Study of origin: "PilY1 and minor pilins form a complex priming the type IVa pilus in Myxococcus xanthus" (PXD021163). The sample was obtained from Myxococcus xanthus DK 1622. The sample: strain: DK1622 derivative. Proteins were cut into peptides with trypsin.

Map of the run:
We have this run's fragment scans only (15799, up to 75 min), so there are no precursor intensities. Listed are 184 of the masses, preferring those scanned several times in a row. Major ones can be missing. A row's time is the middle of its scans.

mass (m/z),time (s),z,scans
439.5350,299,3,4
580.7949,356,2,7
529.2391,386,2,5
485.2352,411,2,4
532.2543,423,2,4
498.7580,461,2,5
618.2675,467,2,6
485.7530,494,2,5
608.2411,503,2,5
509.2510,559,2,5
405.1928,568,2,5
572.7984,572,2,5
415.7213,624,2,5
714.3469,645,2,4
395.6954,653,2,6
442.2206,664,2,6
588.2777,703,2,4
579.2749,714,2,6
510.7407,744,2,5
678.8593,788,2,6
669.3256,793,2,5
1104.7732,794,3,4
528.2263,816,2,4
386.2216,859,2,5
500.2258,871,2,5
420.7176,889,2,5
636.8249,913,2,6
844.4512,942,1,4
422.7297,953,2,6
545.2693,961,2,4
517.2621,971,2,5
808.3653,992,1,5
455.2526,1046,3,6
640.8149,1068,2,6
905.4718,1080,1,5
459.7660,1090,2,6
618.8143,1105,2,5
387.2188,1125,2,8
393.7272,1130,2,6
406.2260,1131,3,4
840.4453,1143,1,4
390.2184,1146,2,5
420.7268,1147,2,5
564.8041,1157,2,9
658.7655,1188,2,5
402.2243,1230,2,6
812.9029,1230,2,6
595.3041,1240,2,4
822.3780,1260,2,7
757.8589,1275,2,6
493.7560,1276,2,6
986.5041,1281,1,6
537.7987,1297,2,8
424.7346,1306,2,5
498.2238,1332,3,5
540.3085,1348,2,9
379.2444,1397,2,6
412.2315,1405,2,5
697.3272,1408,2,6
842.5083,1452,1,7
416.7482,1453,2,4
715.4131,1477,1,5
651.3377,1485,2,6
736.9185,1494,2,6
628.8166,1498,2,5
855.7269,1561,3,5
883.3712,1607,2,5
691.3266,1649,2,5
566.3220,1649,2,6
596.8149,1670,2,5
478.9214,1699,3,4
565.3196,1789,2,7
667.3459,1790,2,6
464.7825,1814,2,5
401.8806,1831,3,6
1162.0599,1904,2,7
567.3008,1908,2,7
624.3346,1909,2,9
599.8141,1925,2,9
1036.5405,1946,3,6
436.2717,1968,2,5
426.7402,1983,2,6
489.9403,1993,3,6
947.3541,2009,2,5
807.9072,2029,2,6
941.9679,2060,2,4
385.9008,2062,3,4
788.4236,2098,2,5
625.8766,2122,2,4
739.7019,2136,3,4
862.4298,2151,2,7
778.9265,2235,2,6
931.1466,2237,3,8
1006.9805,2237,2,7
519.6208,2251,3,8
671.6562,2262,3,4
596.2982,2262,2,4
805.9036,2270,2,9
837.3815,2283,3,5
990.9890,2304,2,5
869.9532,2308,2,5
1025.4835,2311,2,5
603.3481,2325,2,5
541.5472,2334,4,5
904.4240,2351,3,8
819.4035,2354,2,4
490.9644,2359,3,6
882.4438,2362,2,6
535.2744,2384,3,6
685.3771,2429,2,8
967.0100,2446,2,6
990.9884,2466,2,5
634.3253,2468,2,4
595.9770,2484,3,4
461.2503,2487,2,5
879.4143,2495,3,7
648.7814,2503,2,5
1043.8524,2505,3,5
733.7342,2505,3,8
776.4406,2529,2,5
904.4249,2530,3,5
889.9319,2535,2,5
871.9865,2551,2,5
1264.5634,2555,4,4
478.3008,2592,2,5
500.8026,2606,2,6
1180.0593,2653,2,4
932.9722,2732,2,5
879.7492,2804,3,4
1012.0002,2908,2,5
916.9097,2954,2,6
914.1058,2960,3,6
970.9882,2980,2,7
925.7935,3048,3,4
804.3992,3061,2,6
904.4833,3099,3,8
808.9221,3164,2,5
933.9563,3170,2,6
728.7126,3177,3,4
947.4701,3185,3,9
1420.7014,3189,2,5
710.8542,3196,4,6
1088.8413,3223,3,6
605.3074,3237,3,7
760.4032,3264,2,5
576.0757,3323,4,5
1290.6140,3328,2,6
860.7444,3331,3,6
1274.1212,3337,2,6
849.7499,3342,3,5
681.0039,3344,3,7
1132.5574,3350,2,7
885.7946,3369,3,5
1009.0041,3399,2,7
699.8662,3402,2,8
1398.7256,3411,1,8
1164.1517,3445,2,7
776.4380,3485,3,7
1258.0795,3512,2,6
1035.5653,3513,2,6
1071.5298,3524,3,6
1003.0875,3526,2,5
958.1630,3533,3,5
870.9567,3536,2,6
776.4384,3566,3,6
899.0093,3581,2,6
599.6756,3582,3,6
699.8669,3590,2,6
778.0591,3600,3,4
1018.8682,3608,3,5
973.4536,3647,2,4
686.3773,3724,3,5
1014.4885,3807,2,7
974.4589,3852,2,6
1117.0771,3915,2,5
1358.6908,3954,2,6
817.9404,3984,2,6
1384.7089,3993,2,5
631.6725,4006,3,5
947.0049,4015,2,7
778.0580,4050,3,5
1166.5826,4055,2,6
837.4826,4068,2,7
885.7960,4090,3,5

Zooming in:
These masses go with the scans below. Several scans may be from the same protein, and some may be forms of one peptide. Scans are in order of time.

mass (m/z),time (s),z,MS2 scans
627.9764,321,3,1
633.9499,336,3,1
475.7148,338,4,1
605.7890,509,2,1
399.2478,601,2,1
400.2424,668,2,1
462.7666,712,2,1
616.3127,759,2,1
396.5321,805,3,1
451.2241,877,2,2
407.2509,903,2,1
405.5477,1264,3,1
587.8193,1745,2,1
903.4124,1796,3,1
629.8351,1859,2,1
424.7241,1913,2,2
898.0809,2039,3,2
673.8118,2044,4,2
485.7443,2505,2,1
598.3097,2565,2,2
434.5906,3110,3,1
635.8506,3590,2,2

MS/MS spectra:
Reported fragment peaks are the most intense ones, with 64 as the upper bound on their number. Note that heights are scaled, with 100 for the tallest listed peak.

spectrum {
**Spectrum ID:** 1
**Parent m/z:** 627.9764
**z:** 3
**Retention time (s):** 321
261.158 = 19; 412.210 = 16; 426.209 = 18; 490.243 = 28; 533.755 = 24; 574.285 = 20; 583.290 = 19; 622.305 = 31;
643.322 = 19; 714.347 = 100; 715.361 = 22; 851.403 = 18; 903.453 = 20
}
Peak annotations: y(2) at 261.16 | b(8)(2+) at 426.21 | b(9)(2+) at 490.24 | b(10)(2+) at 533.76 | b(11)-H2O(2+) at 574.29 | b(11)(2+) at 583.29 | precursor-NH3(3+) at 622.31 | b(6) at 643.32 | b(7) at 714.35 | b(8) at 851.40 | y(8) at 903.45
Candidate peptides:
  QRADTAAHQSVQQEANK | very likely, 90%
Source protein: Uncharacterized protein (MXAN_4024, Q1D570)

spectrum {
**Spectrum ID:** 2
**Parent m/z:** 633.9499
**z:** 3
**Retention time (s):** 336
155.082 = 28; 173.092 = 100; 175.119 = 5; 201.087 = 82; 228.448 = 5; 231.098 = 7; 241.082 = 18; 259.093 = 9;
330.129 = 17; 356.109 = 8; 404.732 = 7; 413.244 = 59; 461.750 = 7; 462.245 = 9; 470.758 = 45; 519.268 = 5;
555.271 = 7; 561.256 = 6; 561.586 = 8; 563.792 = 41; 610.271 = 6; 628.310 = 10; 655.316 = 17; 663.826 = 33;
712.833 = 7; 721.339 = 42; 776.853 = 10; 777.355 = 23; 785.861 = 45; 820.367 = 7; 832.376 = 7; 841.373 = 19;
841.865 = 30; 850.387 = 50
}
Peak annotations: a(2) at 173.09 | y(1) at 175.12 | b(2) at 201.09 | int(EE-CO) at 231.10 | int(EE-H2O) at 241.08 | int(EE) at 259.09 | b(3) at 330.13 | y(7)-NH3(2+) at 404.73 | y(7)(2+) at 413.24 | y(8)-H2O(2+) at 461.75 | y(8)-NH3(2+) at 462.25 | y(8)(2+) at 470.76 | y(9)-H2O(2+) at 519.27 | y(10)-NH3(2+) at 555.27 | y(10)(2+) at 563.79 | y(16)(3+) at 610.27 | y(11)(2+) at 628.31 | y(12)-NH3(2+) at 655.32 | y(12)(2+) at 663.83 | y(13)-NH3(2+) at 712.83 | y(13)(2+) at 721.34 | y(14)-H2O(2+) at 776.85 | y(14)-NH3(2+) at 777.36 | y(14)(2+) at 785.86 | y(15)-H2O(2+) at 841.37 | y(15)-NH3(2+) at 841.87 | y(15)(2+) at 850.39
Candidate peptides:
  AEEEDAEADDSGRPRPR | near certain, 99%
Source protein: Lipoprotein (MXAN_1539, Q1DC33)

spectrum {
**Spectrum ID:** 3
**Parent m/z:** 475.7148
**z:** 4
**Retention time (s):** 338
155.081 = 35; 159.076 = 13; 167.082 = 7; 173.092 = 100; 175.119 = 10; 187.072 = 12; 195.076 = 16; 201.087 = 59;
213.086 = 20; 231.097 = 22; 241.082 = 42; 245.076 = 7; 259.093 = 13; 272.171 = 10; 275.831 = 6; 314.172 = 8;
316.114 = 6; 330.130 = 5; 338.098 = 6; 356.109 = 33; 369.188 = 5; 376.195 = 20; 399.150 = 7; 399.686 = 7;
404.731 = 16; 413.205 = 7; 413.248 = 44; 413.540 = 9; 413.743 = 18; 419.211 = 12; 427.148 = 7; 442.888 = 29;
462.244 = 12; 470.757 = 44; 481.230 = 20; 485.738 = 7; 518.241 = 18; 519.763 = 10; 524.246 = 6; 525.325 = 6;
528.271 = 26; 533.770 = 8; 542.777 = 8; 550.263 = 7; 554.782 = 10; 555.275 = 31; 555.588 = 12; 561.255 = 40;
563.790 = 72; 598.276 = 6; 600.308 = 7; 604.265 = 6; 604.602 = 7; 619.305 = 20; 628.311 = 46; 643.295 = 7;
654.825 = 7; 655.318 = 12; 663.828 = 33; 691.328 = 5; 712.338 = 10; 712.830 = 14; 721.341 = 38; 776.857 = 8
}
The same neutral mass as scan 2, in a different charge state and at about the same time. The peaks in common include scan 2's b(3), y(1), y(7)(2+), y(8)(2+), y(10)(2+), y(11)(2+), y(12)(2+) and y(13)(2+).
Peak annotations: int(DA-CO) at 159.08 | a(2) at 173.09 | y(1) at 175.12 | int(DA) at 187.07 | b(2) at 201.09 | int(EE-CO) at 231.10 | int(EE-H2O) at 241.08 | int(ED) at 245.08 | int(EE) at 259.09 | y(2) at 272.17 | y(7)(3+) at 275.83 | y(8)(3+) at 314.17 | int(EDA) at 316.11 | b(3) at 330.13 | y(10)(3+) at 376.20 | y(7)-NH3(2+) at 404.73 | y(7)(2+) at 413.25 | y(11)(3+) at 419.21 | y(12)(3+) at 442.89 | y(8)-NH3(2+) at 462.24 | y(8)(2+) at 470.76 | y(13)(3+) at 481.23 | y(14)(3+) at 524.25 | y(4) at 525.33 | y(9)(2+) at 528.27 | y(10)-H2O(2+) at 554.78 | y(10)-NH3(2+) at 555.28 | y(10)(2+) at 563.79 | y(11)-H2O(2+) at 619.31 | y(11)(2+) at 628.31 | y(12)-H2O(2+) at 654.83 | y(12)-NH3(2+) at 655.32 | y(12)(2+) at 663.83 | y(13)-H2O(2+) at 712.34 | y(13)-NH3(2+) at 712.83 | y(13)(2+) at 721.34 | y(14)-H2O(2+) at 776.86
Candidate peptides:
  AEEEDAEADDSGRPRPR | near certain, 99%
Source protein: Lipoprotein (MXAN_1539, Q1DC33)

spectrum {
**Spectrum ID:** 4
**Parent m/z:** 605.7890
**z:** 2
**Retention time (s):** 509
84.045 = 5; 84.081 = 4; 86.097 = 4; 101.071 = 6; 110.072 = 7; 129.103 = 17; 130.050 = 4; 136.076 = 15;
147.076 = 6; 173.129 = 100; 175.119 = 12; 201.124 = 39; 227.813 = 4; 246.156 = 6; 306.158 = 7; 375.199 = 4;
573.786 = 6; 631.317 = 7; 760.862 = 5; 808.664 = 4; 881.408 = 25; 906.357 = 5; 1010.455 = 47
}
Peak annotations: imm(E-H2O) at 84.05 | imm(Q) at 101.07 | imm(Y) at 136.08 | a(2) at 173.13 | y(1) at 175.12 | b(2) at 201.12 | y(2) at 246.16 | y(3) at 375.20 | y(5) at 631.32 | y(7) at 881.41 | y(8) at 1010.46
Candidate peptides:
  TVESYQQEAR | near certain, 99%
Source protein: DUF2381 family protein (MXAN_1897, Q1DB31)

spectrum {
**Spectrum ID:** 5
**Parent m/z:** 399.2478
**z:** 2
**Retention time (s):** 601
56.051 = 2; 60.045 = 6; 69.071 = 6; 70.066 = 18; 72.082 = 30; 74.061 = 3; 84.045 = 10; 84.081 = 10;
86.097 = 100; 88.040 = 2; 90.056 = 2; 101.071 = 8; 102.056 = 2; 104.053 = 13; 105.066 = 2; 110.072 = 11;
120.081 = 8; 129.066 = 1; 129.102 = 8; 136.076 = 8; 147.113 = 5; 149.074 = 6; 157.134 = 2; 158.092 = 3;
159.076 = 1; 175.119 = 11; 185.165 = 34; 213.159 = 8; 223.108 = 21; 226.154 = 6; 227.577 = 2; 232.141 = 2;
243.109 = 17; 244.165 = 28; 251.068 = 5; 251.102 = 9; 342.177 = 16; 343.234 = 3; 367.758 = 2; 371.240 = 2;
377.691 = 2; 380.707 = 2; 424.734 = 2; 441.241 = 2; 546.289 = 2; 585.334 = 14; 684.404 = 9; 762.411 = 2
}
Peak annotations: imm(P) at 70.07 | imm(V) at 72.08 | imm(Q-NH3) at 84.05 | imm(K-NH3) at 84.08 | imm(L/I) at 86.10 | imm(Q) at 101.07 | y(1)-H2O at 129.10 | y(1) at 147.11 | a(2) at 185.17 | b(2) at 213.16 | y(2)-H2O at 226.15 | int(NQ) at 243.11 | y(2) at 244.17 | int(VNQ) at 342.18 | y(3) at 343.23 | y(5) at 585.33 | y(6) at 684.40
Candidate peptides:
  IVNQVPK | near certain, 99%
Source protein: Quinolinate synthase (nadA, Q1D951)

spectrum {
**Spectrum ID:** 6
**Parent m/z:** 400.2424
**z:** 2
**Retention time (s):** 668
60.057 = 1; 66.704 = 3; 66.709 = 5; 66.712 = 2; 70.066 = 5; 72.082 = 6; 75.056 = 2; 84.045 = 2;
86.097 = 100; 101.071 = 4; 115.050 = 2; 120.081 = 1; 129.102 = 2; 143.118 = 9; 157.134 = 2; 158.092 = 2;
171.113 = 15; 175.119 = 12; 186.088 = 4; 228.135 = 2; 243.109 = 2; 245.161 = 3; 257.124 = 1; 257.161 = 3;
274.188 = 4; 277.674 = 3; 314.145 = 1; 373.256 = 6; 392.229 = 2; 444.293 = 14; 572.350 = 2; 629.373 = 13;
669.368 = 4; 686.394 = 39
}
Peak annotations: imm(V) at 72.08 | imm(Q-NH3) at 84.05 | imm(L/I) at 86.10 | imm(Q) at 101.07 | int(GG) at 115.05 | a(2) at 143.12 | y(1)-NH3 at 158.09 | b(2) at 171.11 | y(1) at 175.12 | int(GQ) at 186.09 | b(3) at 228.14 | int(GGQ) at 243.11 | int(GQA) at 257.12 | y(2)-NH3 at 257.16 | y(2) at 274.19 | int(GGQA) at 314.15 | y(3) at 373.26 | y(4) at 444.29 | y(5) at 572.35 | y(6) at 629.37 | y(7)-NH3 at 669.37 | y(7) at 686.39
Candidate peptides:
  LGGQAVVR | near certain, 99%
Source protein: histidine kinase (MXAN_0712, Q1DEE3)

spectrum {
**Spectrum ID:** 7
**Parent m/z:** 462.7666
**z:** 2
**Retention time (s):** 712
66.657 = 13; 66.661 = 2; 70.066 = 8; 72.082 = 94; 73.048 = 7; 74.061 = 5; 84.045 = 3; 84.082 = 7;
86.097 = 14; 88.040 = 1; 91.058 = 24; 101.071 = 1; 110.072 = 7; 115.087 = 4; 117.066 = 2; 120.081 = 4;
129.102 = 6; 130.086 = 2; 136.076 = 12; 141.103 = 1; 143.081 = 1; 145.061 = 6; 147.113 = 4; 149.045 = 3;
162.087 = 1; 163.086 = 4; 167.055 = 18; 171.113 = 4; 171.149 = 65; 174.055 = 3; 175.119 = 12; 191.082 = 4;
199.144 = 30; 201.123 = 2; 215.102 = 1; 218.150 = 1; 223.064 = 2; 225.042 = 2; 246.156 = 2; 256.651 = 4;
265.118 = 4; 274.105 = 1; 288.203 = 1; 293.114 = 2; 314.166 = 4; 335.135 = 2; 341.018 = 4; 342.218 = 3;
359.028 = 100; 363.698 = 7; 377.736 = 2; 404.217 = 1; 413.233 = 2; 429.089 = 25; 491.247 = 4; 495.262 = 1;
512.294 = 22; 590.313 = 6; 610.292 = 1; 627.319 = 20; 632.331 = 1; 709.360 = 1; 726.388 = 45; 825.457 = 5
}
Peak annotations: imm(V) at 72.08 | imm(L/I) at 86.10 | imm(D) at 88.04 | imm(H) at 110.07 | a(2) at 171.15 | y(1) at 175.12 | b(2) at 199.14 | int(VD) at 215.10 | y(4)(2+) at 256.65 | y(2) at 288.20 | y(5)(2+) at 314.17 | y(6)(2+) at 363.70 | y(4)-NH3 at 495.26 | y(4) at 512.29 | y(5)-NH3 at 610.29 | y(5) at 627.32 | y(6)-NH3 at 709.36 | y(6) at 726.39 | y(7) at 825.46
Candidate peptides:
  VVVDSHLR | near certain, 99%
Source protein: Riboflavin biosynthesis protein RibD (ribD, Q1D347)

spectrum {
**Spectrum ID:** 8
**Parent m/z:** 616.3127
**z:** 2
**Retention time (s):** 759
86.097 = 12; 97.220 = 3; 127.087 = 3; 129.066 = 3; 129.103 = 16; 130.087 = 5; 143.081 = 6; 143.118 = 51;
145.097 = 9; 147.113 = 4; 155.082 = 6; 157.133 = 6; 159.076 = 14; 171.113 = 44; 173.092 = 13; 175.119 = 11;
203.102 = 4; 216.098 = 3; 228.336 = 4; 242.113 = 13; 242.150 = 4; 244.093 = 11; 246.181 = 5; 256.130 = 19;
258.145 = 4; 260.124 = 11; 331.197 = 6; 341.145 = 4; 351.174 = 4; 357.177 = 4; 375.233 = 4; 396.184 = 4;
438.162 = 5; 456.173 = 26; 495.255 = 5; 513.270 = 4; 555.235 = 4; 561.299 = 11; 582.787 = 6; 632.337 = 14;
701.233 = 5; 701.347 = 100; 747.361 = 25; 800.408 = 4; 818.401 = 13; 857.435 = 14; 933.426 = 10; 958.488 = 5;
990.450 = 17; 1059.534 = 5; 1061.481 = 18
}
Peak annotations: y(1)-H2O at 129.10 | y(1)-NH3 at 130.09 | a(2) at 145.10 | y(1) at 147.11 | b(2)-H2O at 155.08 | b(2) at 173.09 | int(TTG-H2O) at 242.11 | int(GGE) at 244.09 | y(2) at 246.18 | b(3)-H2O at 256.13 | int(TGV) at 258.15 | int(TTG) at 260.12 | int(PGGE) at 341.15 | y(7)(2+) at 351.17 | b(4)-H2O at 357.18 | int(PGGED) at 456.17 | b(6)-H2O at 513.27 | y(7) at 701.35 | y(8) at 800.41 | y(9) at 857.44 | y(10) at 958.49 | y(11) at 1059.53
Candidate peptides:
  ATTTGVPGGEDVK | near certain, 99%
Source protein: Probable potassium transport system protein Kup (kup, Q1DFF8)

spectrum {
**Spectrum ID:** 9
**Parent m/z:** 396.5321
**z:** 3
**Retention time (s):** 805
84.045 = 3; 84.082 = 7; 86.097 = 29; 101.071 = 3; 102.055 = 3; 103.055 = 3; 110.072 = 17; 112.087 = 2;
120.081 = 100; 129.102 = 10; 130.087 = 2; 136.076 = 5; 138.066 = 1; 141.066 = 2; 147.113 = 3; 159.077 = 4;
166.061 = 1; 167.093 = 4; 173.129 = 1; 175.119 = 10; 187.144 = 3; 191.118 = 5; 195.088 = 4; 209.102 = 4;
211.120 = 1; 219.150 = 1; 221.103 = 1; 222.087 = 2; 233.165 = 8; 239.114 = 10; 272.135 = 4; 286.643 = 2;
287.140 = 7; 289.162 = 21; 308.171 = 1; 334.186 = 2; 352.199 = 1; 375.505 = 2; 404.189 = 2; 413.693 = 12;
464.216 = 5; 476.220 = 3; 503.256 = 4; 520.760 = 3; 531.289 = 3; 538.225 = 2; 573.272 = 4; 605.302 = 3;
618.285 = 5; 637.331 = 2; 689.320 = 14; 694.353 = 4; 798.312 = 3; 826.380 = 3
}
Peak annotations: imm(L/I) at 86.10 | imm(H) at 110.07 | imm(R-NH3) at 112.09 | imm(F) at 120.08 | y(1) at 175.12 | int(HA) at 209.10 | int(TH-CO) at 211.12 | int(TH-H2O) at 221.10 | a(2) at 233.17 | int(TH) at 239.11 | y(2)-NH3 at 272.14 | y(2) at 289.16 | int(LTH-H2O) at 334.19 | int(LTH) at 352.20 | y(3) at 404.19 | y(7)(2+) at 413.69 | y(8)(2+) at 464.22 | y(4) at 503.26 | y(9)(2+) at 520.76 | y(5) at 618.29 | y(6) at 689.32 | y(7) at 826.38
Candidate peptides:
  FLTHADVDNR | near certain, 99%
Source protein: ABC transporter, permease protein (MXAN_0107, Q1DG33)

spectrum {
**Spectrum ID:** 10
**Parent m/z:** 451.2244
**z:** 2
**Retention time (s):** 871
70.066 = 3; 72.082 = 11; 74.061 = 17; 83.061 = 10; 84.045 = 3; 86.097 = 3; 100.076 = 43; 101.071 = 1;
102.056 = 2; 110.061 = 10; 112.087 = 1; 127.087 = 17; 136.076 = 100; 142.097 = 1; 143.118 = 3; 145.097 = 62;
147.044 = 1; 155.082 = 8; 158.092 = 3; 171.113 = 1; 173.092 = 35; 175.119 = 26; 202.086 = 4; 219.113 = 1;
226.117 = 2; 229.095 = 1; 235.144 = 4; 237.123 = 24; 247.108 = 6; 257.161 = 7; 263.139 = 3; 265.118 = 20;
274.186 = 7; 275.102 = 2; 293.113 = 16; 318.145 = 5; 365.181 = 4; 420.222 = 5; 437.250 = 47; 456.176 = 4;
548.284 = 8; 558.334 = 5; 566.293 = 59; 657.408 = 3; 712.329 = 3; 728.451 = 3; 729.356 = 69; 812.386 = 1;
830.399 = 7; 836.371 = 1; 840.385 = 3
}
Peak annotations: imm(V) at 72.08 | imm(T) at 74.06 | imm(E-H2O) at 84.05 | imm(E) at 102.06 | imm(R-NH3) at 112.09 | imm(Y) at 136.08 | a(2) at 145.10 | b(2)-H2O at 155.08 | y(1)-NH3 at 158.09 | b(2) at 173.09 | y(1) at 175.12 | int(YV-CO) at 235.14 | int(TY-CO) at 237.12 | int(TY-H2O) at 247.11 | y(2)-NH3 at 257.16 | int(YV) at 263.14 | int(TY) at 265.12 | y(2) at 274.19 | int(YE-H2O) at 275.10 | int(YE) at 293.11 | b(3)-H2O at 318.15 | y(5)(2+) at 365.18 | y(3)-NH3 at 420.22 | y(3) at 437.25 | int(YEY) at 456.18 | y(4)-H2O at 548.28 | y(4) at 566.29 | y(5)-NH3 at 712.33 | y(5) at 729.36 | y(6)-H2O at 812.39 | y(6) at 830.40
Candidate peptides:
  ATYEYVR | near certain, 99%
Source protein: Alginate export domain-containing protein (MXAN_3830, Q1D5R1)

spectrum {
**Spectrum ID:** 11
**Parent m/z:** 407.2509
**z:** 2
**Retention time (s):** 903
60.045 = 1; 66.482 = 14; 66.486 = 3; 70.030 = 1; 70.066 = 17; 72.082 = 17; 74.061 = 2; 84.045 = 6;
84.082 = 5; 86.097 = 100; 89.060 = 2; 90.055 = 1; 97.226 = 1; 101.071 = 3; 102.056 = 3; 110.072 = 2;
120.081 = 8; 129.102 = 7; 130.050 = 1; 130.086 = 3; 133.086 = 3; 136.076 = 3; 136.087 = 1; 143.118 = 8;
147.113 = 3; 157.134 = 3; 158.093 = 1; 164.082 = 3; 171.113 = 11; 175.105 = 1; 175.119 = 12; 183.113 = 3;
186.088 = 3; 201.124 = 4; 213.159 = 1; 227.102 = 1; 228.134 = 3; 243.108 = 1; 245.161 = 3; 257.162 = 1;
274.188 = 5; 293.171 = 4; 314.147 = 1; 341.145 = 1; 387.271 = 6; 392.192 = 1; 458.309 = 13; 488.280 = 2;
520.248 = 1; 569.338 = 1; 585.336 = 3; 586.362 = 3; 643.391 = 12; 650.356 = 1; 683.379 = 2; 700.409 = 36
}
Peak annotations: imm(V) at 72.08 | imm(Q-NH3) at 84.05 | imm(L/I) at 86.10 | imm(Q) at 101.07 | a(2) at 143.12 | y(1)-NH3 at 158.09 | b(2) at 171.11 | y(1) at 175.12 | int(GQ) at 186.09 | int(IV) at 213.16 | b(3) at 228.13 | int(GGQ) at 243.11 | y(2)-NH3 at 257.16 | y(2) at 274.19 | int(GGQA) at 314.15 | y(3) at 387.27 | y(4) at 458.31 | y(5)-NH3 at 569.34 | y(5) at 586.36 | y(6) at 643.39 | y(7)-NH3 at 683.38 | y(7) at 700.41
Candidate peptides:
  LGGQAIVR | near certain, 99%
Source protein: histidine kinase (MXAN_0712, Q1DEE3)

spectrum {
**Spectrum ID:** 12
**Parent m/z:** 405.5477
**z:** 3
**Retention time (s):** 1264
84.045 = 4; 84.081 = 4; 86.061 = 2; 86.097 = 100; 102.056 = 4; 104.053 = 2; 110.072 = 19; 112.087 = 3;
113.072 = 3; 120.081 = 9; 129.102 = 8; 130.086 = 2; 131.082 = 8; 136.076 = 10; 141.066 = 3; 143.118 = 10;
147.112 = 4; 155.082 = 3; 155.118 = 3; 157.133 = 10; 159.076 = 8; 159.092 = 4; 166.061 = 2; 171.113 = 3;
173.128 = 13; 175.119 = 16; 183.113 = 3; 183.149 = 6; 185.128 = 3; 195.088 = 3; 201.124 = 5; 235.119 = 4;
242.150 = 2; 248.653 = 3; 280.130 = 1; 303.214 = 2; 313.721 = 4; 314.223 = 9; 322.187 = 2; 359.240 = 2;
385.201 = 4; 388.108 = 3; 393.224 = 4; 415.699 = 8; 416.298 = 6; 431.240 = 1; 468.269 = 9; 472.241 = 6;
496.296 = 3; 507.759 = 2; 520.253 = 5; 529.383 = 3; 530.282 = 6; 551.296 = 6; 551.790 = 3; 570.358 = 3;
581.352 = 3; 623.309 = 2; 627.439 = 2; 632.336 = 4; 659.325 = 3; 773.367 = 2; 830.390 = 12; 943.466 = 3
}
Peak annotations: imm(E-H2O) at 84.05 | imm(L/I) at 86.10 | imm(E) at 102.06 | imm(H) at 110.07 | imm(R-NH3) at 112.09 | imm(F) at 120.08 | int(SA-CO) at 131.08 | int(SA-H2O) at 141.07 | int(LG-CO) at 143.12 | int(AL-CO) at 157.13 | int(SA) at 159.08 | int(LG) at 171.11 | a(2) at 173.13 | y(1) at 175.12 | b(2)-H2O at 183.11 | int(AL) at 185.13 | b(2) at 201.12 | int(ALG) at 242.15 | y(2) at 322.19 | y(3) at 393.22 | y(7)(2+) at 415.70 | y(8)(2+) at 472.24 | y(9)(2+) at 507.76 | y(4) at 530.28 | y(5) at 659.33 | y(6) at 773.37 | y(7) at 830.39 | y(8) at 943.47
Candidate peptides:
  LSALGNEHAFR | near certain, 99%
Source protein: Lipoprotein (MXAN_0650, Q1DEK5)

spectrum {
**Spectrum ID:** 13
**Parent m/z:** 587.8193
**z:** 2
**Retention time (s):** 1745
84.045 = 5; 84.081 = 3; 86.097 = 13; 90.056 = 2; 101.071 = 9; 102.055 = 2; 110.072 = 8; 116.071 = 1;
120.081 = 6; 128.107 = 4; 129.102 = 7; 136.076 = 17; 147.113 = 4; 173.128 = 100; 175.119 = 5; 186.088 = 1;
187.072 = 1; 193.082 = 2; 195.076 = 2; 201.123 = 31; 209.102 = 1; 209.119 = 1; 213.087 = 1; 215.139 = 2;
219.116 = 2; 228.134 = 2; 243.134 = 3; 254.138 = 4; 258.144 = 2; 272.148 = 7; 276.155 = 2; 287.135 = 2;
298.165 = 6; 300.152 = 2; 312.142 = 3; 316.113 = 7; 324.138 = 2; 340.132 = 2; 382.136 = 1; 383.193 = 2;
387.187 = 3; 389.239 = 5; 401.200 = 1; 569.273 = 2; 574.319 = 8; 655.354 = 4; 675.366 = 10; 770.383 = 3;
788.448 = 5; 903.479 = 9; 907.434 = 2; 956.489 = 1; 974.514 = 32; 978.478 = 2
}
Peak annotations: imm(E-H2O) at 84.05 | imm(K-NH3) at 84.08 | imm(L/I) at 86.10 | imm(Q) at 101.07 | imm(E) at 102.06 | y(1)-H2O at 129.10 | y(1) at 147.11 | a(2) at 173.13 | int(GQ) at 186.09 | int(AD) at 187.07 | b(2) at 201.12 | int(LT) at 215.14 | int(LE) at 243.13 | y(2)-H2O at 258.14 | y(2) at 276.16 | int(TGQ) at 287.14 | int(ADL) at 300.15 | b(4) at 387.19 | y(3) at 389.24 | int(ADLT) at 401.20 | y(5) at 574.32 | y(6) at 675.37 | y(7) at 788.45 | y(8) at 903.48 | y(9) at 974.51
Candidate peptides:
  TVADLTGQLEK | near certain, 99%
Source protein: Uncharacterized protein (MXAN_4024, Q1D570)

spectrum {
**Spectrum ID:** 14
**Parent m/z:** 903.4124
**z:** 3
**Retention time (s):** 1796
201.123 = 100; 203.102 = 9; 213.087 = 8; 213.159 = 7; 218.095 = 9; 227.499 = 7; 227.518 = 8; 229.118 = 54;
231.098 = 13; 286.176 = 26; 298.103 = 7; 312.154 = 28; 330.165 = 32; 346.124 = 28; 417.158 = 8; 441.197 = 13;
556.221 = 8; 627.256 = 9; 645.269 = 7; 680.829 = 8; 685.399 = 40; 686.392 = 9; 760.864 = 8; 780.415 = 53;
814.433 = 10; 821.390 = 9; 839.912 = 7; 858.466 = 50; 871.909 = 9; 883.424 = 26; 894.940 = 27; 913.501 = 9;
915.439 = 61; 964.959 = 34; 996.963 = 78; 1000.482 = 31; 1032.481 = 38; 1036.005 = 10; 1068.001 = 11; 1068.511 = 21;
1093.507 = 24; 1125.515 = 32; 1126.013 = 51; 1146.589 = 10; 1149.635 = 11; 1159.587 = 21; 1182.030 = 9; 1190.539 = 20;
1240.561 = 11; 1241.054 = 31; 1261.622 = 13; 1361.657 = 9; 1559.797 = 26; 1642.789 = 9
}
Peak annotations: a(2) at 201.12 | int(TE-CO) at 203.10 | int(TE-H2O) at 213.09 | b(2) at 229.12 | int(TE) at 231.10 | b(3)-H2O at 312.15 | b(3) at 330.17 | int(TED) at 346.12 | int(TEDA) at 417.16 | b(4)-H2O at 441.20 | b(5)-H2O at 556.22 | b(6)-H2O at 627.26 | b(6) at 645.27 | y(11)(2+) at 680.83 | y(6) at 685.40 | y(7) at 814.43 | y(14)(2+) at 821.39 | y(15)-CH4SO(2+) at 839.91 | y(15)(2+) at 871.91 | y(8) at 913.50 | y(16)(2+) at 915.44 | y(17)-CH4SO(2+) at 964.96 | y(17)(2+) at 996.96 | y(18)-CH4SO(2+) at 1000.48 | y(18)(2+) at 1032.48 | y(19)-CH4SO(2+) at 1036.01 | y(19)(2+) at 1068.00 | y(19)(2+) 13C at 1068.51 | y(20)-CH4SO(2+) at 1093.51 | y(20)(2+) at 1125.52 | y(20)(2+) 13C at 1126.01 | y(22)(2+) at 1240.56 | y(22)(2+) 13C at 1241.05
Candidate peptides:
  DLTEDAAYSTSGHHYM[Oxidation]VEPTLQAR | near certain, 99%
Source protein: Alginate export domain-containing protein (MXAN_3830, Q1D5R1)

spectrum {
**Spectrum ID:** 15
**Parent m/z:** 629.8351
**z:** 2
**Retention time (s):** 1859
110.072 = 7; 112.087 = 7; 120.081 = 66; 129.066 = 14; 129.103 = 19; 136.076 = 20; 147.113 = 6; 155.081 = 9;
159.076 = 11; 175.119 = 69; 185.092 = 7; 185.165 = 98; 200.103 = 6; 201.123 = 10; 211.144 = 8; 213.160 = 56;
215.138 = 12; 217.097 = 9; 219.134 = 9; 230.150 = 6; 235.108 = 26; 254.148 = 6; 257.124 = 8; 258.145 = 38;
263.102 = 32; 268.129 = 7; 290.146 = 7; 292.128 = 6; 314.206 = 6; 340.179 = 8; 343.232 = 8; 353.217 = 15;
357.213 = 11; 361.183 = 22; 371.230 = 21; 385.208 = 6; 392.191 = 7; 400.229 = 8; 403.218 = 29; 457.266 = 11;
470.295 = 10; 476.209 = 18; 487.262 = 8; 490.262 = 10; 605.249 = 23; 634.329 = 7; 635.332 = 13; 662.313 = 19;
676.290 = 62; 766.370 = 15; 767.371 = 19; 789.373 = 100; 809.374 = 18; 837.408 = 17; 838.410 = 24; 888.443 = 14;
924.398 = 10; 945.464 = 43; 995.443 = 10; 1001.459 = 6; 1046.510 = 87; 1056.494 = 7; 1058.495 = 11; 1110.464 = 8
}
Peak annotations: imm(R-NH3) at 112.09 | int(TG) at 159.08 | y(1) at 175.12 | a(2) at 185.17 | b(2) at 213.16 | int(LT) at 215.14 | int(TGV) at 258.15 | y(2) at 290.15 | b(3) at 314.21 | a(4) at 343.23 | b(4)-H2O at 353.22 | y(3) at 361.18 | b(4) at 371.23 | b(5) at 470.30 | y(4) at 476.21 | y(5) at 605.25 | y(6) at 676.29 | y(7) at 789.37 | y(8) at 888.44 | y(9) at 945.46 | y(10) at 1046.51
Candidate peptides:
  VLTGVLAEDADR | near certain, 99%
Source protein: Riboflavin biosynthesis protein RibD (ribD, Q1D347)
Probably mixed in: AGAGYAMFSPQR, 2+, precursor 628.30. Ions: b(2) at 129.07 | b(3) at 200.10 | b(4) at 257.12 | y(3) at 400.23 | y(4) at 487.26 | y(5) at 634.33 | y(9) at 1056.49

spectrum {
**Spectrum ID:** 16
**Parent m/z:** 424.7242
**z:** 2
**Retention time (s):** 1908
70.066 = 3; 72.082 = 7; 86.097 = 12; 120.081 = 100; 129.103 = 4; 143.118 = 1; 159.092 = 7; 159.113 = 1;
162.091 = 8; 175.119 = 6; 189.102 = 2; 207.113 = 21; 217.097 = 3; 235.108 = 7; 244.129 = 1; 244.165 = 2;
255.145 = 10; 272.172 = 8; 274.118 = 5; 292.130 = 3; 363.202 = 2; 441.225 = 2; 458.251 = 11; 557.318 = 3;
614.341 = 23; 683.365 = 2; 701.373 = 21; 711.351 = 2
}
Peak annotations: imm(P) at 70.07 | imm(V) at 72.08 | imm(F) at 120.08 | imm(W) at 159.09 | y(1) at 175.12 | a(2) at 207.11 | b(2)-H2O at 217.10 | b(2) at 235.11 | int(SGV) at 244.13 | y(2)-NH3 at 255.15 | y(2) at 272.17 | b(3)-H2O at 274.12 | b(3) at 292.13 | y(3)-NH3 at 441.23 | y(3) at 458.25 | y(4) at 557.32 | y(5) at 614.34 | y(6)-H2O at 683.37 | y(6) at 701.37
Candidate peptides:
  FSGVWPR | near certain, 99%
Source protein: Alginate export domain-containing protein (MXAN_3830, Q1D5R1)

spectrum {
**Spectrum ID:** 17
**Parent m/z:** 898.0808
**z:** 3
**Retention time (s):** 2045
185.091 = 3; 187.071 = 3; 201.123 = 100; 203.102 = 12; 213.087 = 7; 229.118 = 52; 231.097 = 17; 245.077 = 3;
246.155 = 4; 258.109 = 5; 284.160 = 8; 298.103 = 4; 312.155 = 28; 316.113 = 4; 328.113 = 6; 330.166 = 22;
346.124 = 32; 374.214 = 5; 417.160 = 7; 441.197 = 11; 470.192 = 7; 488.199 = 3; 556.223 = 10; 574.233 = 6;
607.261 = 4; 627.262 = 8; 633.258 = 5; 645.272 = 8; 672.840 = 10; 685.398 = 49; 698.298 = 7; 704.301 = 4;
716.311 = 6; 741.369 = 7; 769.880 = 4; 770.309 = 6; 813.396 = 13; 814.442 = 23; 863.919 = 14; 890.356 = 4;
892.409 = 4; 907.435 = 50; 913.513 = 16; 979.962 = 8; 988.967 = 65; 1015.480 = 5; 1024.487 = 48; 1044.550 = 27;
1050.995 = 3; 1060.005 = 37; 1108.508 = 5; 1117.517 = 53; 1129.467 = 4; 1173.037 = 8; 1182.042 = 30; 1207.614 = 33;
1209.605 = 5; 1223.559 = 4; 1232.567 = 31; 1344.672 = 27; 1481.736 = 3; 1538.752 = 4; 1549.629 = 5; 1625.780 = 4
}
Compared with scan 14, the neutral mass is about 15.99 Da lighter. The peaks in common include that scan's b(2), b(3), b(6), y(6), y(7) and y(8). Shifted by that mass, divided by the ion's charge: scan 14's y(11)(2+) to 672.84, y(14)(2+) to 813.40, y(15)(2+) to 863.92, y(16)(2+) to 907.44, y(17)(2+) to 988.97.
Peak annotations: int(DA) at 187.07 | a(2) at 201.12 | int(TE-CO) at 203.10 | int(TE-H2O) at 213.09 | b(2) at 229.12 | int(TE) at 231.10 | int(ED) at 245.08 | y(2) at 246.16 | int(DAA) at 258.11 | int(EDA-H2O) at 298.10 | b(3)-H2O at 312.16 | int(EDA) at 316.11 | int(TED-H2O) at 328.11 | b(3) at 330.17 | int(TED) at 346.12 | y(3) at 374.21 | int(TEDA) at 417.16 | b(4)-H2O at 441.20 | b(5)-H2O at 556.22 | b(5) at 574.23 | b(6)-H2O at 627.26 | b(6) at 645.27 | y(11)(2+) at 672.84 | y(6) at 685.40 | b(7)-H2O at 698.30 | b(7) at 716.31 | y(12)(2+) at 741.37 | y(13)(2+) at 769.88 | y(14)(2+) at 813.40 | y(7) at 814.44 | y(15)(2+) at 863.92 | precursor-NH3(3+) at 892.41 | y(16)(2+) at 907.44 | y(8) at 913.51 | y(17)-H2O(2+) at 979.96 | y(17)(2+) at 988.97 | y(18)-H2O(2+) at 1015.48 | y(18)(2+) at 1024.49 | y(9) at 1044.55 | y(19)-H2O(2+) at 1051.00 | y(19)(2+) at 1060.01 | y(20)-H2O(2+) at 1108.51 | y(20)(2+) at 1117.52 | y(21)-H2O(2+) at 1173.04 | y(21)(2+) at 1182.04 | y(10) at 1207.61 | y(22)-H2O(2+) at 1223.56 | y(22)(2+) at 1232.57 | y(11) at 1344.67 | y(12) at 1481.74 | y(13) at 1538.75 | y(14) at 1625.78
Candidate peptides:
  DLTEDAAYSTSGHHYMVEPTLQAR | near certain, 99%
Source protein: Alginate export domain-containing protein (MXAN_3830, Q1D5R1)

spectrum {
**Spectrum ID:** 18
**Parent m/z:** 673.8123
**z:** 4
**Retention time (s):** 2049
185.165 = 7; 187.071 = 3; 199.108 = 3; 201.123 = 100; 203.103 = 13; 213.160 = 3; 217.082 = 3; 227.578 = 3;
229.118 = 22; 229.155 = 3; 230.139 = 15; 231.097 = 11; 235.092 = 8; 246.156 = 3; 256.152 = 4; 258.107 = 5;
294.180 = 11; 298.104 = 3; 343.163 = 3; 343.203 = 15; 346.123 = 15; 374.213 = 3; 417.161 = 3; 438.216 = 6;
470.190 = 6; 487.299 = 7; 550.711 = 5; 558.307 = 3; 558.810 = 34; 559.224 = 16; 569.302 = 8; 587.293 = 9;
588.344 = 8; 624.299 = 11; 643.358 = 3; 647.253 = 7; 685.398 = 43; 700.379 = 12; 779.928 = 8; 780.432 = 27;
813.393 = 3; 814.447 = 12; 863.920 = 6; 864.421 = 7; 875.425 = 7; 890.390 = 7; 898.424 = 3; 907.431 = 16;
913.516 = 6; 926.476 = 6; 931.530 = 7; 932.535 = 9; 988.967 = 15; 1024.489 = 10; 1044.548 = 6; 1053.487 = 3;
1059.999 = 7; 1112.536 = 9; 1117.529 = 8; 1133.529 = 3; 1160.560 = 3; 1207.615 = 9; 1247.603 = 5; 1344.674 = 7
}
Same neutral mass as scan 17, in a different charge state and at about the same time. The peaks in common include scan 17's y(11), y(14)(2+), y(15)(2+), y(16)(2+), y(17)(2+), y(18)(2+), y(19)(2+) and y(20)(2+).
Peak annotations: int(DA) at 187.07 | int(PT) at 199.11 | a(2) at 201.12 | int(TE-CO) at 203.10 | b(2) at 229.12 | int(TE) at 231.10 | y(2) at 246.16 | int(DAA) at 258.11 | y(6)(2+) at 343.20 | int(TED) at 346.12 | y(3) at 374.21 | int(TEDA) at 417.16 | y(4) at 487.30 | y(5) at 588.34 | y(6) at 685.40 | y(14)(2+) at 813.39 | y(7) at 814.45 | y(15)(2+) at 863.92 | y(15)(2+) 13C at 864.42 | y(16)-H2O(2+) at 898.42 | y(16)(2+) at 907.43 | y(8) at 913.52 | y(17)(2+) at 988.97 | y(18)(2+) at 1024.49 | y(9) at 1044.55 | y(19)(2+) at 1060.00 | y(20)(2+) at 1117.53 | y(10) at 1207.62 | y(11) at 1344.67
Candidate peptides:
  DLTEDAAYSTSGHHYMVEPTLQAR | near certain, 99%
Source protein: Alginate export domain-containing protein (MXAN_3830, Q1D5R1)

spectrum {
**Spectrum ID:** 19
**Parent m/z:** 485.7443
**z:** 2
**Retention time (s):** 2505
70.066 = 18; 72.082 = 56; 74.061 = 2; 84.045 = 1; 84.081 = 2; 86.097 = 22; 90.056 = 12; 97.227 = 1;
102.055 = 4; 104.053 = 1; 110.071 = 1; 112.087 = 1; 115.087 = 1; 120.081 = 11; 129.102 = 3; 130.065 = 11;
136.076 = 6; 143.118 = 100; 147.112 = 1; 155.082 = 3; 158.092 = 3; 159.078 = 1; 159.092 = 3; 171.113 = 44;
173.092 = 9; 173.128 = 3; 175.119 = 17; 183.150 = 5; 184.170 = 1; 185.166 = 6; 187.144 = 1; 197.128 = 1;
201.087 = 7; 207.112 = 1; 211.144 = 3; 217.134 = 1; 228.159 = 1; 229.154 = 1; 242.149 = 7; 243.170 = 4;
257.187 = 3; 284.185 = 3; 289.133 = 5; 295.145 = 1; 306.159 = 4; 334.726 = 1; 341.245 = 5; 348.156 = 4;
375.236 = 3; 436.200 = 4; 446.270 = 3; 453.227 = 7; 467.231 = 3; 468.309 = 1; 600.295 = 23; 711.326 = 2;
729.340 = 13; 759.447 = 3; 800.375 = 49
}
Peak annotations: imm(V) at 72.08 | imm(E-H2O) at 84.05 | imm(E) at 102.06 | imm(M) at 104.05 | imm(R-NH3) at 112.09 | imm(F) at 120.08 | a(2) at 143.12 | y(1)-NH3 at 158.09 | b(2) at 171.11 | int(AE-CO) at 173.09 | y(1) at 175.12 | int(AE) at 201.09 | b(3) at 242.15 | y(2)-NH3 at 289.13 | int(FF) at 295.15 | y(2) at 306.16 | int(AEF) at 348.16 | y(3)-NH3 at 436.20 | y(3) at 453.23 | y(4) at 600.30 | y(5)-H2O at 711.33 | y(5) at 729.34 | y(6) at 800.38
Candidate peptides:
  AVAEFFMR | near certain, 99%
Source protein: Riboflavin biosynthesis protein RibD (ribD, Q1D347)

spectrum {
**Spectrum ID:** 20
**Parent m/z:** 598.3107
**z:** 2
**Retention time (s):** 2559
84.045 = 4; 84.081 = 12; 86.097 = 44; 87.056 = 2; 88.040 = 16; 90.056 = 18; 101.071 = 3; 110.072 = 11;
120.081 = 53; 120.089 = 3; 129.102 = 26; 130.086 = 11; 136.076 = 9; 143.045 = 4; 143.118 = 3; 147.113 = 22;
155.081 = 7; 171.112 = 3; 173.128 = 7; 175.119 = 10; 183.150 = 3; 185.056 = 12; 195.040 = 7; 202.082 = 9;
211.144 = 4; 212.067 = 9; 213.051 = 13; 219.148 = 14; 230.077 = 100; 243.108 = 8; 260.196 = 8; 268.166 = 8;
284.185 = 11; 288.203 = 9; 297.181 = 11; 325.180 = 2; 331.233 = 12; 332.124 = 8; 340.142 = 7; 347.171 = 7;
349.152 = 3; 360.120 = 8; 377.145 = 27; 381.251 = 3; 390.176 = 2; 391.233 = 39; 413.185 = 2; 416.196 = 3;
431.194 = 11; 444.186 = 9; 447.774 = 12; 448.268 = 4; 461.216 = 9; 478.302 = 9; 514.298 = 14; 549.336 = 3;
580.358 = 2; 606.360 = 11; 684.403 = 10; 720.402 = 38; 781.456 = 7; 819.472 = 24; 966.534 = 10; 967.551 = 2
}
Peak annotations: imm(K-NH3) at 84.08 | imm(L/I) at 86.10 | imm(N) at 87.06 | a(1) at 88.04 | imm(F) at 120.08 | y(1)-H2O at 129.10 | y(1)-NH3 at 130.09 | y(1) at 147.11 | a(2) at 202.08 | b(2)-H2O at 212.07 | b(2)-NH3 at 213.05 | b(2) at 230.08 | int(NGA) at 243.11 | y(2) at 260.20 | y(3) at 331.23 | int(GAFA) at 347.17 | a(3) at 349.15 | b(3)-NH3 at 360.12 | b(3) at 377.15 | int(NGAF) at 390.18 | y(4) at 478.30 | y(5) at 549.34 | y(6) at 606.36 | y(7) at 720.40 | y(8) at 819.47 | y(9) at 966.53
Candidate peptides:
  DNFVNGAFAIK | near certain, 99%
Source protein: Alginate export domain-containing protein (MXAN_3830, Q1D5R1)

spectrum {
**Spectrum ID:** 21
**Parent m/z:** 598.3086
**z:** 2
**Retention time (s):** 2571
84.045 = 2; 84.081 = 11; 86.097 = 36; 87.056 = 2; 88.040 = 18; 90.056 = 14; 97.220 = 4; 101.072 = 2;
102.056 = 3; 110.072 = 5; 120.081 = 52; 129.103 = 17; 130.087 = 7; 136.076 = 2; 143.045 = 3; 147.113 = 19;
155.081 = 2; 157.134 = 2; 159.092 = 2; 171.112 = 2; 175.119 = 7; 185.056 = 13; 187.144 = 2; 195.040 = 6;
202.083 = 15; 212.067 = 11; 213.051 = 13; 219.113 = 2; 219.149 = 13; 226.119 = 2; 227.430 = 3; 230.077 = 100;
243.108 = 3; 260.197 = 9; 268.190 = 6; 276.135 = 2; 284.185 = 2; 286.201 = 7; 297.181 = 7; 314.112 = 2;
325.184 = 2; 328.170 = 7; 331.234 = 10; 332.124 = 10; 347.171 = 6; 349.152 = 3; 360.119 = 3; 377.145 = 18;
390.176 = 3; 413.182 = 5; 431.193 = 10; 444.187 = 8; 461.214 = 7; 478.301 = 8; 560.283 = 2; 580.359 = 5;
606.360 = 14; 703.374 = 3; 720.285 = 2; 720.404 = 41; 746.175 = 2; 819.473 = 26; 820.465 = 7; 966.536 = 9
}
Same precursor as scan 20 and at about the same time. The peaks in common include scan 20's y(1), y(2), y(3), y(4), y(6), y(7), y(8) and y(9).
Peak annotations: imm(K-NH3) at 84.08 | imm(L/I) at 86.10 | imm(N) at 87.06 | a(1) at 88.04 | imm(F) at 120.08 | y(1)-H2O at 129.10 | y(1)-NH3 at 130.09 | y(1) at 147.11 | a(2) at 202.08 | b(2)-H2O at 212.07 | b(2)-NH3 at 213.05 | int(AF) at 219.11 | b(2) at 230.08 | int(NGA) at 243.11 | y(2) at 260.20 | int(GAF) at 276.14 | y(3) at 331.23 | int(GAFA) at 347.17 | a(3) at 349.15 | b(3)-NH3 at 360.12 | b(3) at 377.15 | int(NGAF) at 390.18 | y(4) at 478.30 | y(6) at 606.36 | y(7)-NH3 at 703.37 | y(7) at 720.40 | y(8) at 819.47 | y(9) at 966.54
Candidate peptides:
  DNFVNGAFAIK | near certain, 99%
Source protein: Alginate export domain-containing protein (MXAN_3830, Q1D5R1)

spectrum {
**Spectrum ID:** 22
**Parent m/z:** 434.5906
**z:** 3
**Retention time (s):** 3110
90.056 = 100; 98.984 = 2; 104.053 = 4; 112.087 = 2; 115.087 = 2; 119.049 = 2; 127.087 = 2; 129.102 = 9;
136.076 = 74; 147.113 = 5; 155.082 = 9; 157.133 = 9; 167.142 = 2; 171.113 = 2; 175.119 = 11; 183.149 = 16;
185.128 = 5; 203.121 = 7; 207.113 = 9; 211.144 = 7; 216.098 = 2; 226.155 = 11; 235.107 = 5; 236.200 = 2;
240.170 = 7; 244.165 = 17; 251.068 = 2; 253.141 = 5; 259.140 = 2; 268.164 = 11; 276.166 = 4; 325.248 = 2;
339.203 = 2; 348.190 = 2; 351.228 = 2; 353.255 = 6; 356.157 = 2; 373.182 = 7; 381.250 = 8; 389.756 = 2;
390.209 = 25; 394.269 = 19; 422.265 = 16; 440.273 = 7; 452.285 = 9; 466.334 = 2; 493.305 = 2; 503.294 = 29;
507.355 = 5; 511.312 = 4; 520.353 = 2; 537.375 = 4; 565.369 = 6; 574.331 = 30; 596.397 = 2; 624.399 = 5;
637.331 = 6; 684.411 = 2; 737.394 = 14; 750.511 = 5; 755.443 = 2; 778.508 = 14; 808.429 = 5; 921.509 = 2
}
Peak annotations: imm(R-NH3) at 112.09 | imm(Y) at 136.08 | b(2) at 171.11 | y(1) at 175.12 | a(3) at 240.17 | y(2)-NH3 at 259.14 | b(3) at 268.16 | y(2) at 276.17 | int(LAY) at 348.19 | a(4) at 353.26 | y(3)-NH3 at 373.18 | b(4) at 381.25 | y(3) at 390.21 | y(4) at 503.29 | a(6) at 537.38 | b(6) at 565.37 | y(5) at 574.33 | y(6) at 737.39 | y(7) at 808.43 | y(8) at 921.51
Candidate peptides:
  IGPILAYALNTR | near certain, 99%
Source protein: Alginate export domain-containing protein (MXAN_3830, Q1D5R1)

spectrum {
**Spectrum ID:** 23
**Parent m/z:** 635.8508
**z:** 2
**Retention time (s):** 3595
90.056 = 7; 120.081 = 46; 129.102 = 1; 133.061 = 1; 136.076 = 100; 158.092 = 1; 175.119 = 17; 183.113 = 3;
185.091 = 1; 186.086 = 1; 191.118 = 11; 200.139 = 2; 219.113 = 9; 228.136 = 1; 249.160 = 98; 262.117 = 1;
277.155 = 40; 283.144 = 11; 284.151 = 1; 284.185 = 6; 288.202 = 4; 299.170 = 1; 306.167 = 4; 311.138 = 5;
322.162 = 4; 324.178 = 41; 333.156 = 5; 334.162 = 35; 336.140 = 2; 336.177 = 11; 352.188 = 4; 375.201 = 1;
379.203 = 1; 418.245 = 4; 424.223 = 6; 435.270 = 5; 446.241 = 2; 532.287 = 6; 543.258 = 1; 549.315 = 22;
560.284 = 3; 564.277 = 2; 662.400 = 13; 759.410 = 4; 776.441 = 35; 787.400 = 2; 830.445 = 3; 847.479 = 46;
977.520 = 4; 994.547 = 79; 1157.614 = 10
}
Peak annotations: imm(F) at 120.08 | imm(Y) at 136.08 | y(1)-NH3 at 158.09 | y(1) at 175.12 | int(AN) at 186.09 | int(FA-CO) at 191.12 | int(NI-CO) at 200.14 | int(FA) at 219.11 | int(NI) at 228.14 | a(2) at 249.16 | int(NF) at 262.12 | b(2) at 277.16 | int(YF-CO) at 283.14 | y(2) at 288.20 | int(ANI) at 299.17 | int(YF) at 311.14 | int(FAN) at 333.16 | int(INF) at 375.20 | y(3)-NH3 at 418.25 | b(3) at 424.22 | y(3) at 435.27 | int(FANI) at 446.24 | y(4)-NH3 at 532.29 | y(4) at 549.32 | y(5) at 662.40 | y(6)-NH3 at 759.41 | y(6) at 776.44 | y(7)-NH3 at 830.45 | y(7) at 847.48 | y(8)-NH3 at 977.52 | y(8) at 994.55 | y(9) at 1157.61
Candidate peptides:
  LYFANINFLR | near certain, 99%
Source protein: Alginate export domain-containing protein (MXAN_3830, Q1D5R1)

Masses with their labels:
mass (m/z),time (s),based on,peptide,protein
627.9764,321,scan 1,QRADTAAHQSVQQEANK,Uncharacterized protein (Q1D570)
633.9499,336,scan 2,AEEEDAEADDSGRPRPR,Lipoprotein (Q1DC33)
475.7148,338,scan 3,AEEEDAEADDSGRPRPR,Lipoprotein (Q1DC33)
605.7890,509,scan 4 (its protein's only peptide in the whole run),TVESYQQEAR,DUF2381 family protein (Q1DB31) (rests on one peptide)
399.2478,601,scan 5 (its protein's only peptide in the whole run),IVNQVPK,nadA (rests on one peptide)
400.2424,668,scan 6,LGGQAVVR,histidine kinase (Q1DEE3)
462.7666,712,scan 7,VVVDSHLR,ribD
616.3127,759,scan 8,ATTTGVPGGEDVK,kup
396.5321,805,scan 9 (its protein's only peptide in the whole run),FLTHADVDNR,"ABC transporter, permease protein (Q1DG33) (rests on one peptide)"
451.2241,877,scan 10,ATYEYVR,Alginate export domain-containing protein (Q1D5R1)
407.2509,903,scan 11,LGGQAIVR,histidine kinase (Q1DEE3)
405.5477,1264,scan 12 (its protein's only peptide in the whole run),LSALGNEHAFR,Lipoprotein (Q1DEK5) (rests on one peptide)
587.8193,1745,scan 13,TVADLTGQLEK,Uncharacterized protein (Q1D570)
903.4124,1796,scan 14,DLTEDAAYSTSGHHYM[Oxidation]VEPTLQAR,Alginate export domain-containing protein (Q1D5R1)
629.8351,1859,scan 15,VLTGVLAEDADR,ribD
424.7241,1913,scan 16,FSGVWPR,Alginate export domain-containing protein (Q1D5R1)
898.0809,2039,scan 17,DLTEDAAYSTSGHHYMVEPTLQAR,Alginate export domain-containing protein (Q1D5R1)
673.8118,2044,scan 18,DLTEDAAYSTSGHHYMVEPTLQAR,Alginate export domain-containing protein (Q1D5R1)
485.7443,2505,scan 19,AVAEFFMR,ribD
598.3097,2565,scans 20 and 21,DNFVNGAFAIK,Alginate export domain-containing protein (Q1D5R1)
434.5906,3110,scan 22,IGPILAYALNTR,Alginate export domain-containing protein (Q1D5R1)
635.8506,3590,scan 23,LYFANINFLR,Alginate export domain-containing protein (Q1D5R1)

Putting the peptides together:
- Scans 1 and 13: 2 peptides of Uncharacterized protein (MXAN_4024, Q1D570). These scans cover residues 110-137 of its 328 residues.
- Scans 6 and 11: 2 peptides of histidine kinase (MXAN_0712, Q1DEE3). These scans cover residues 281-288 and 557-564 of its 1967 residues.
- Scans 7, 15 and 19: 3 peptides of Riboflavin biosynthesis protein RibD (ribD, Q1D347). These scans cover residues 26-33, 147-158 and 244-251 of its 387 residues.
- Scans 10, 14, 16, 17, 18, 20, 21, 22 and 23: 6 peptides of Alginate export domain-containing protein (MXAN_3830, Q1D5R1). These scans cover residues 60-69, 97-107, 131-137, 161-184, 247-253 and 271-282 of its 325 residues.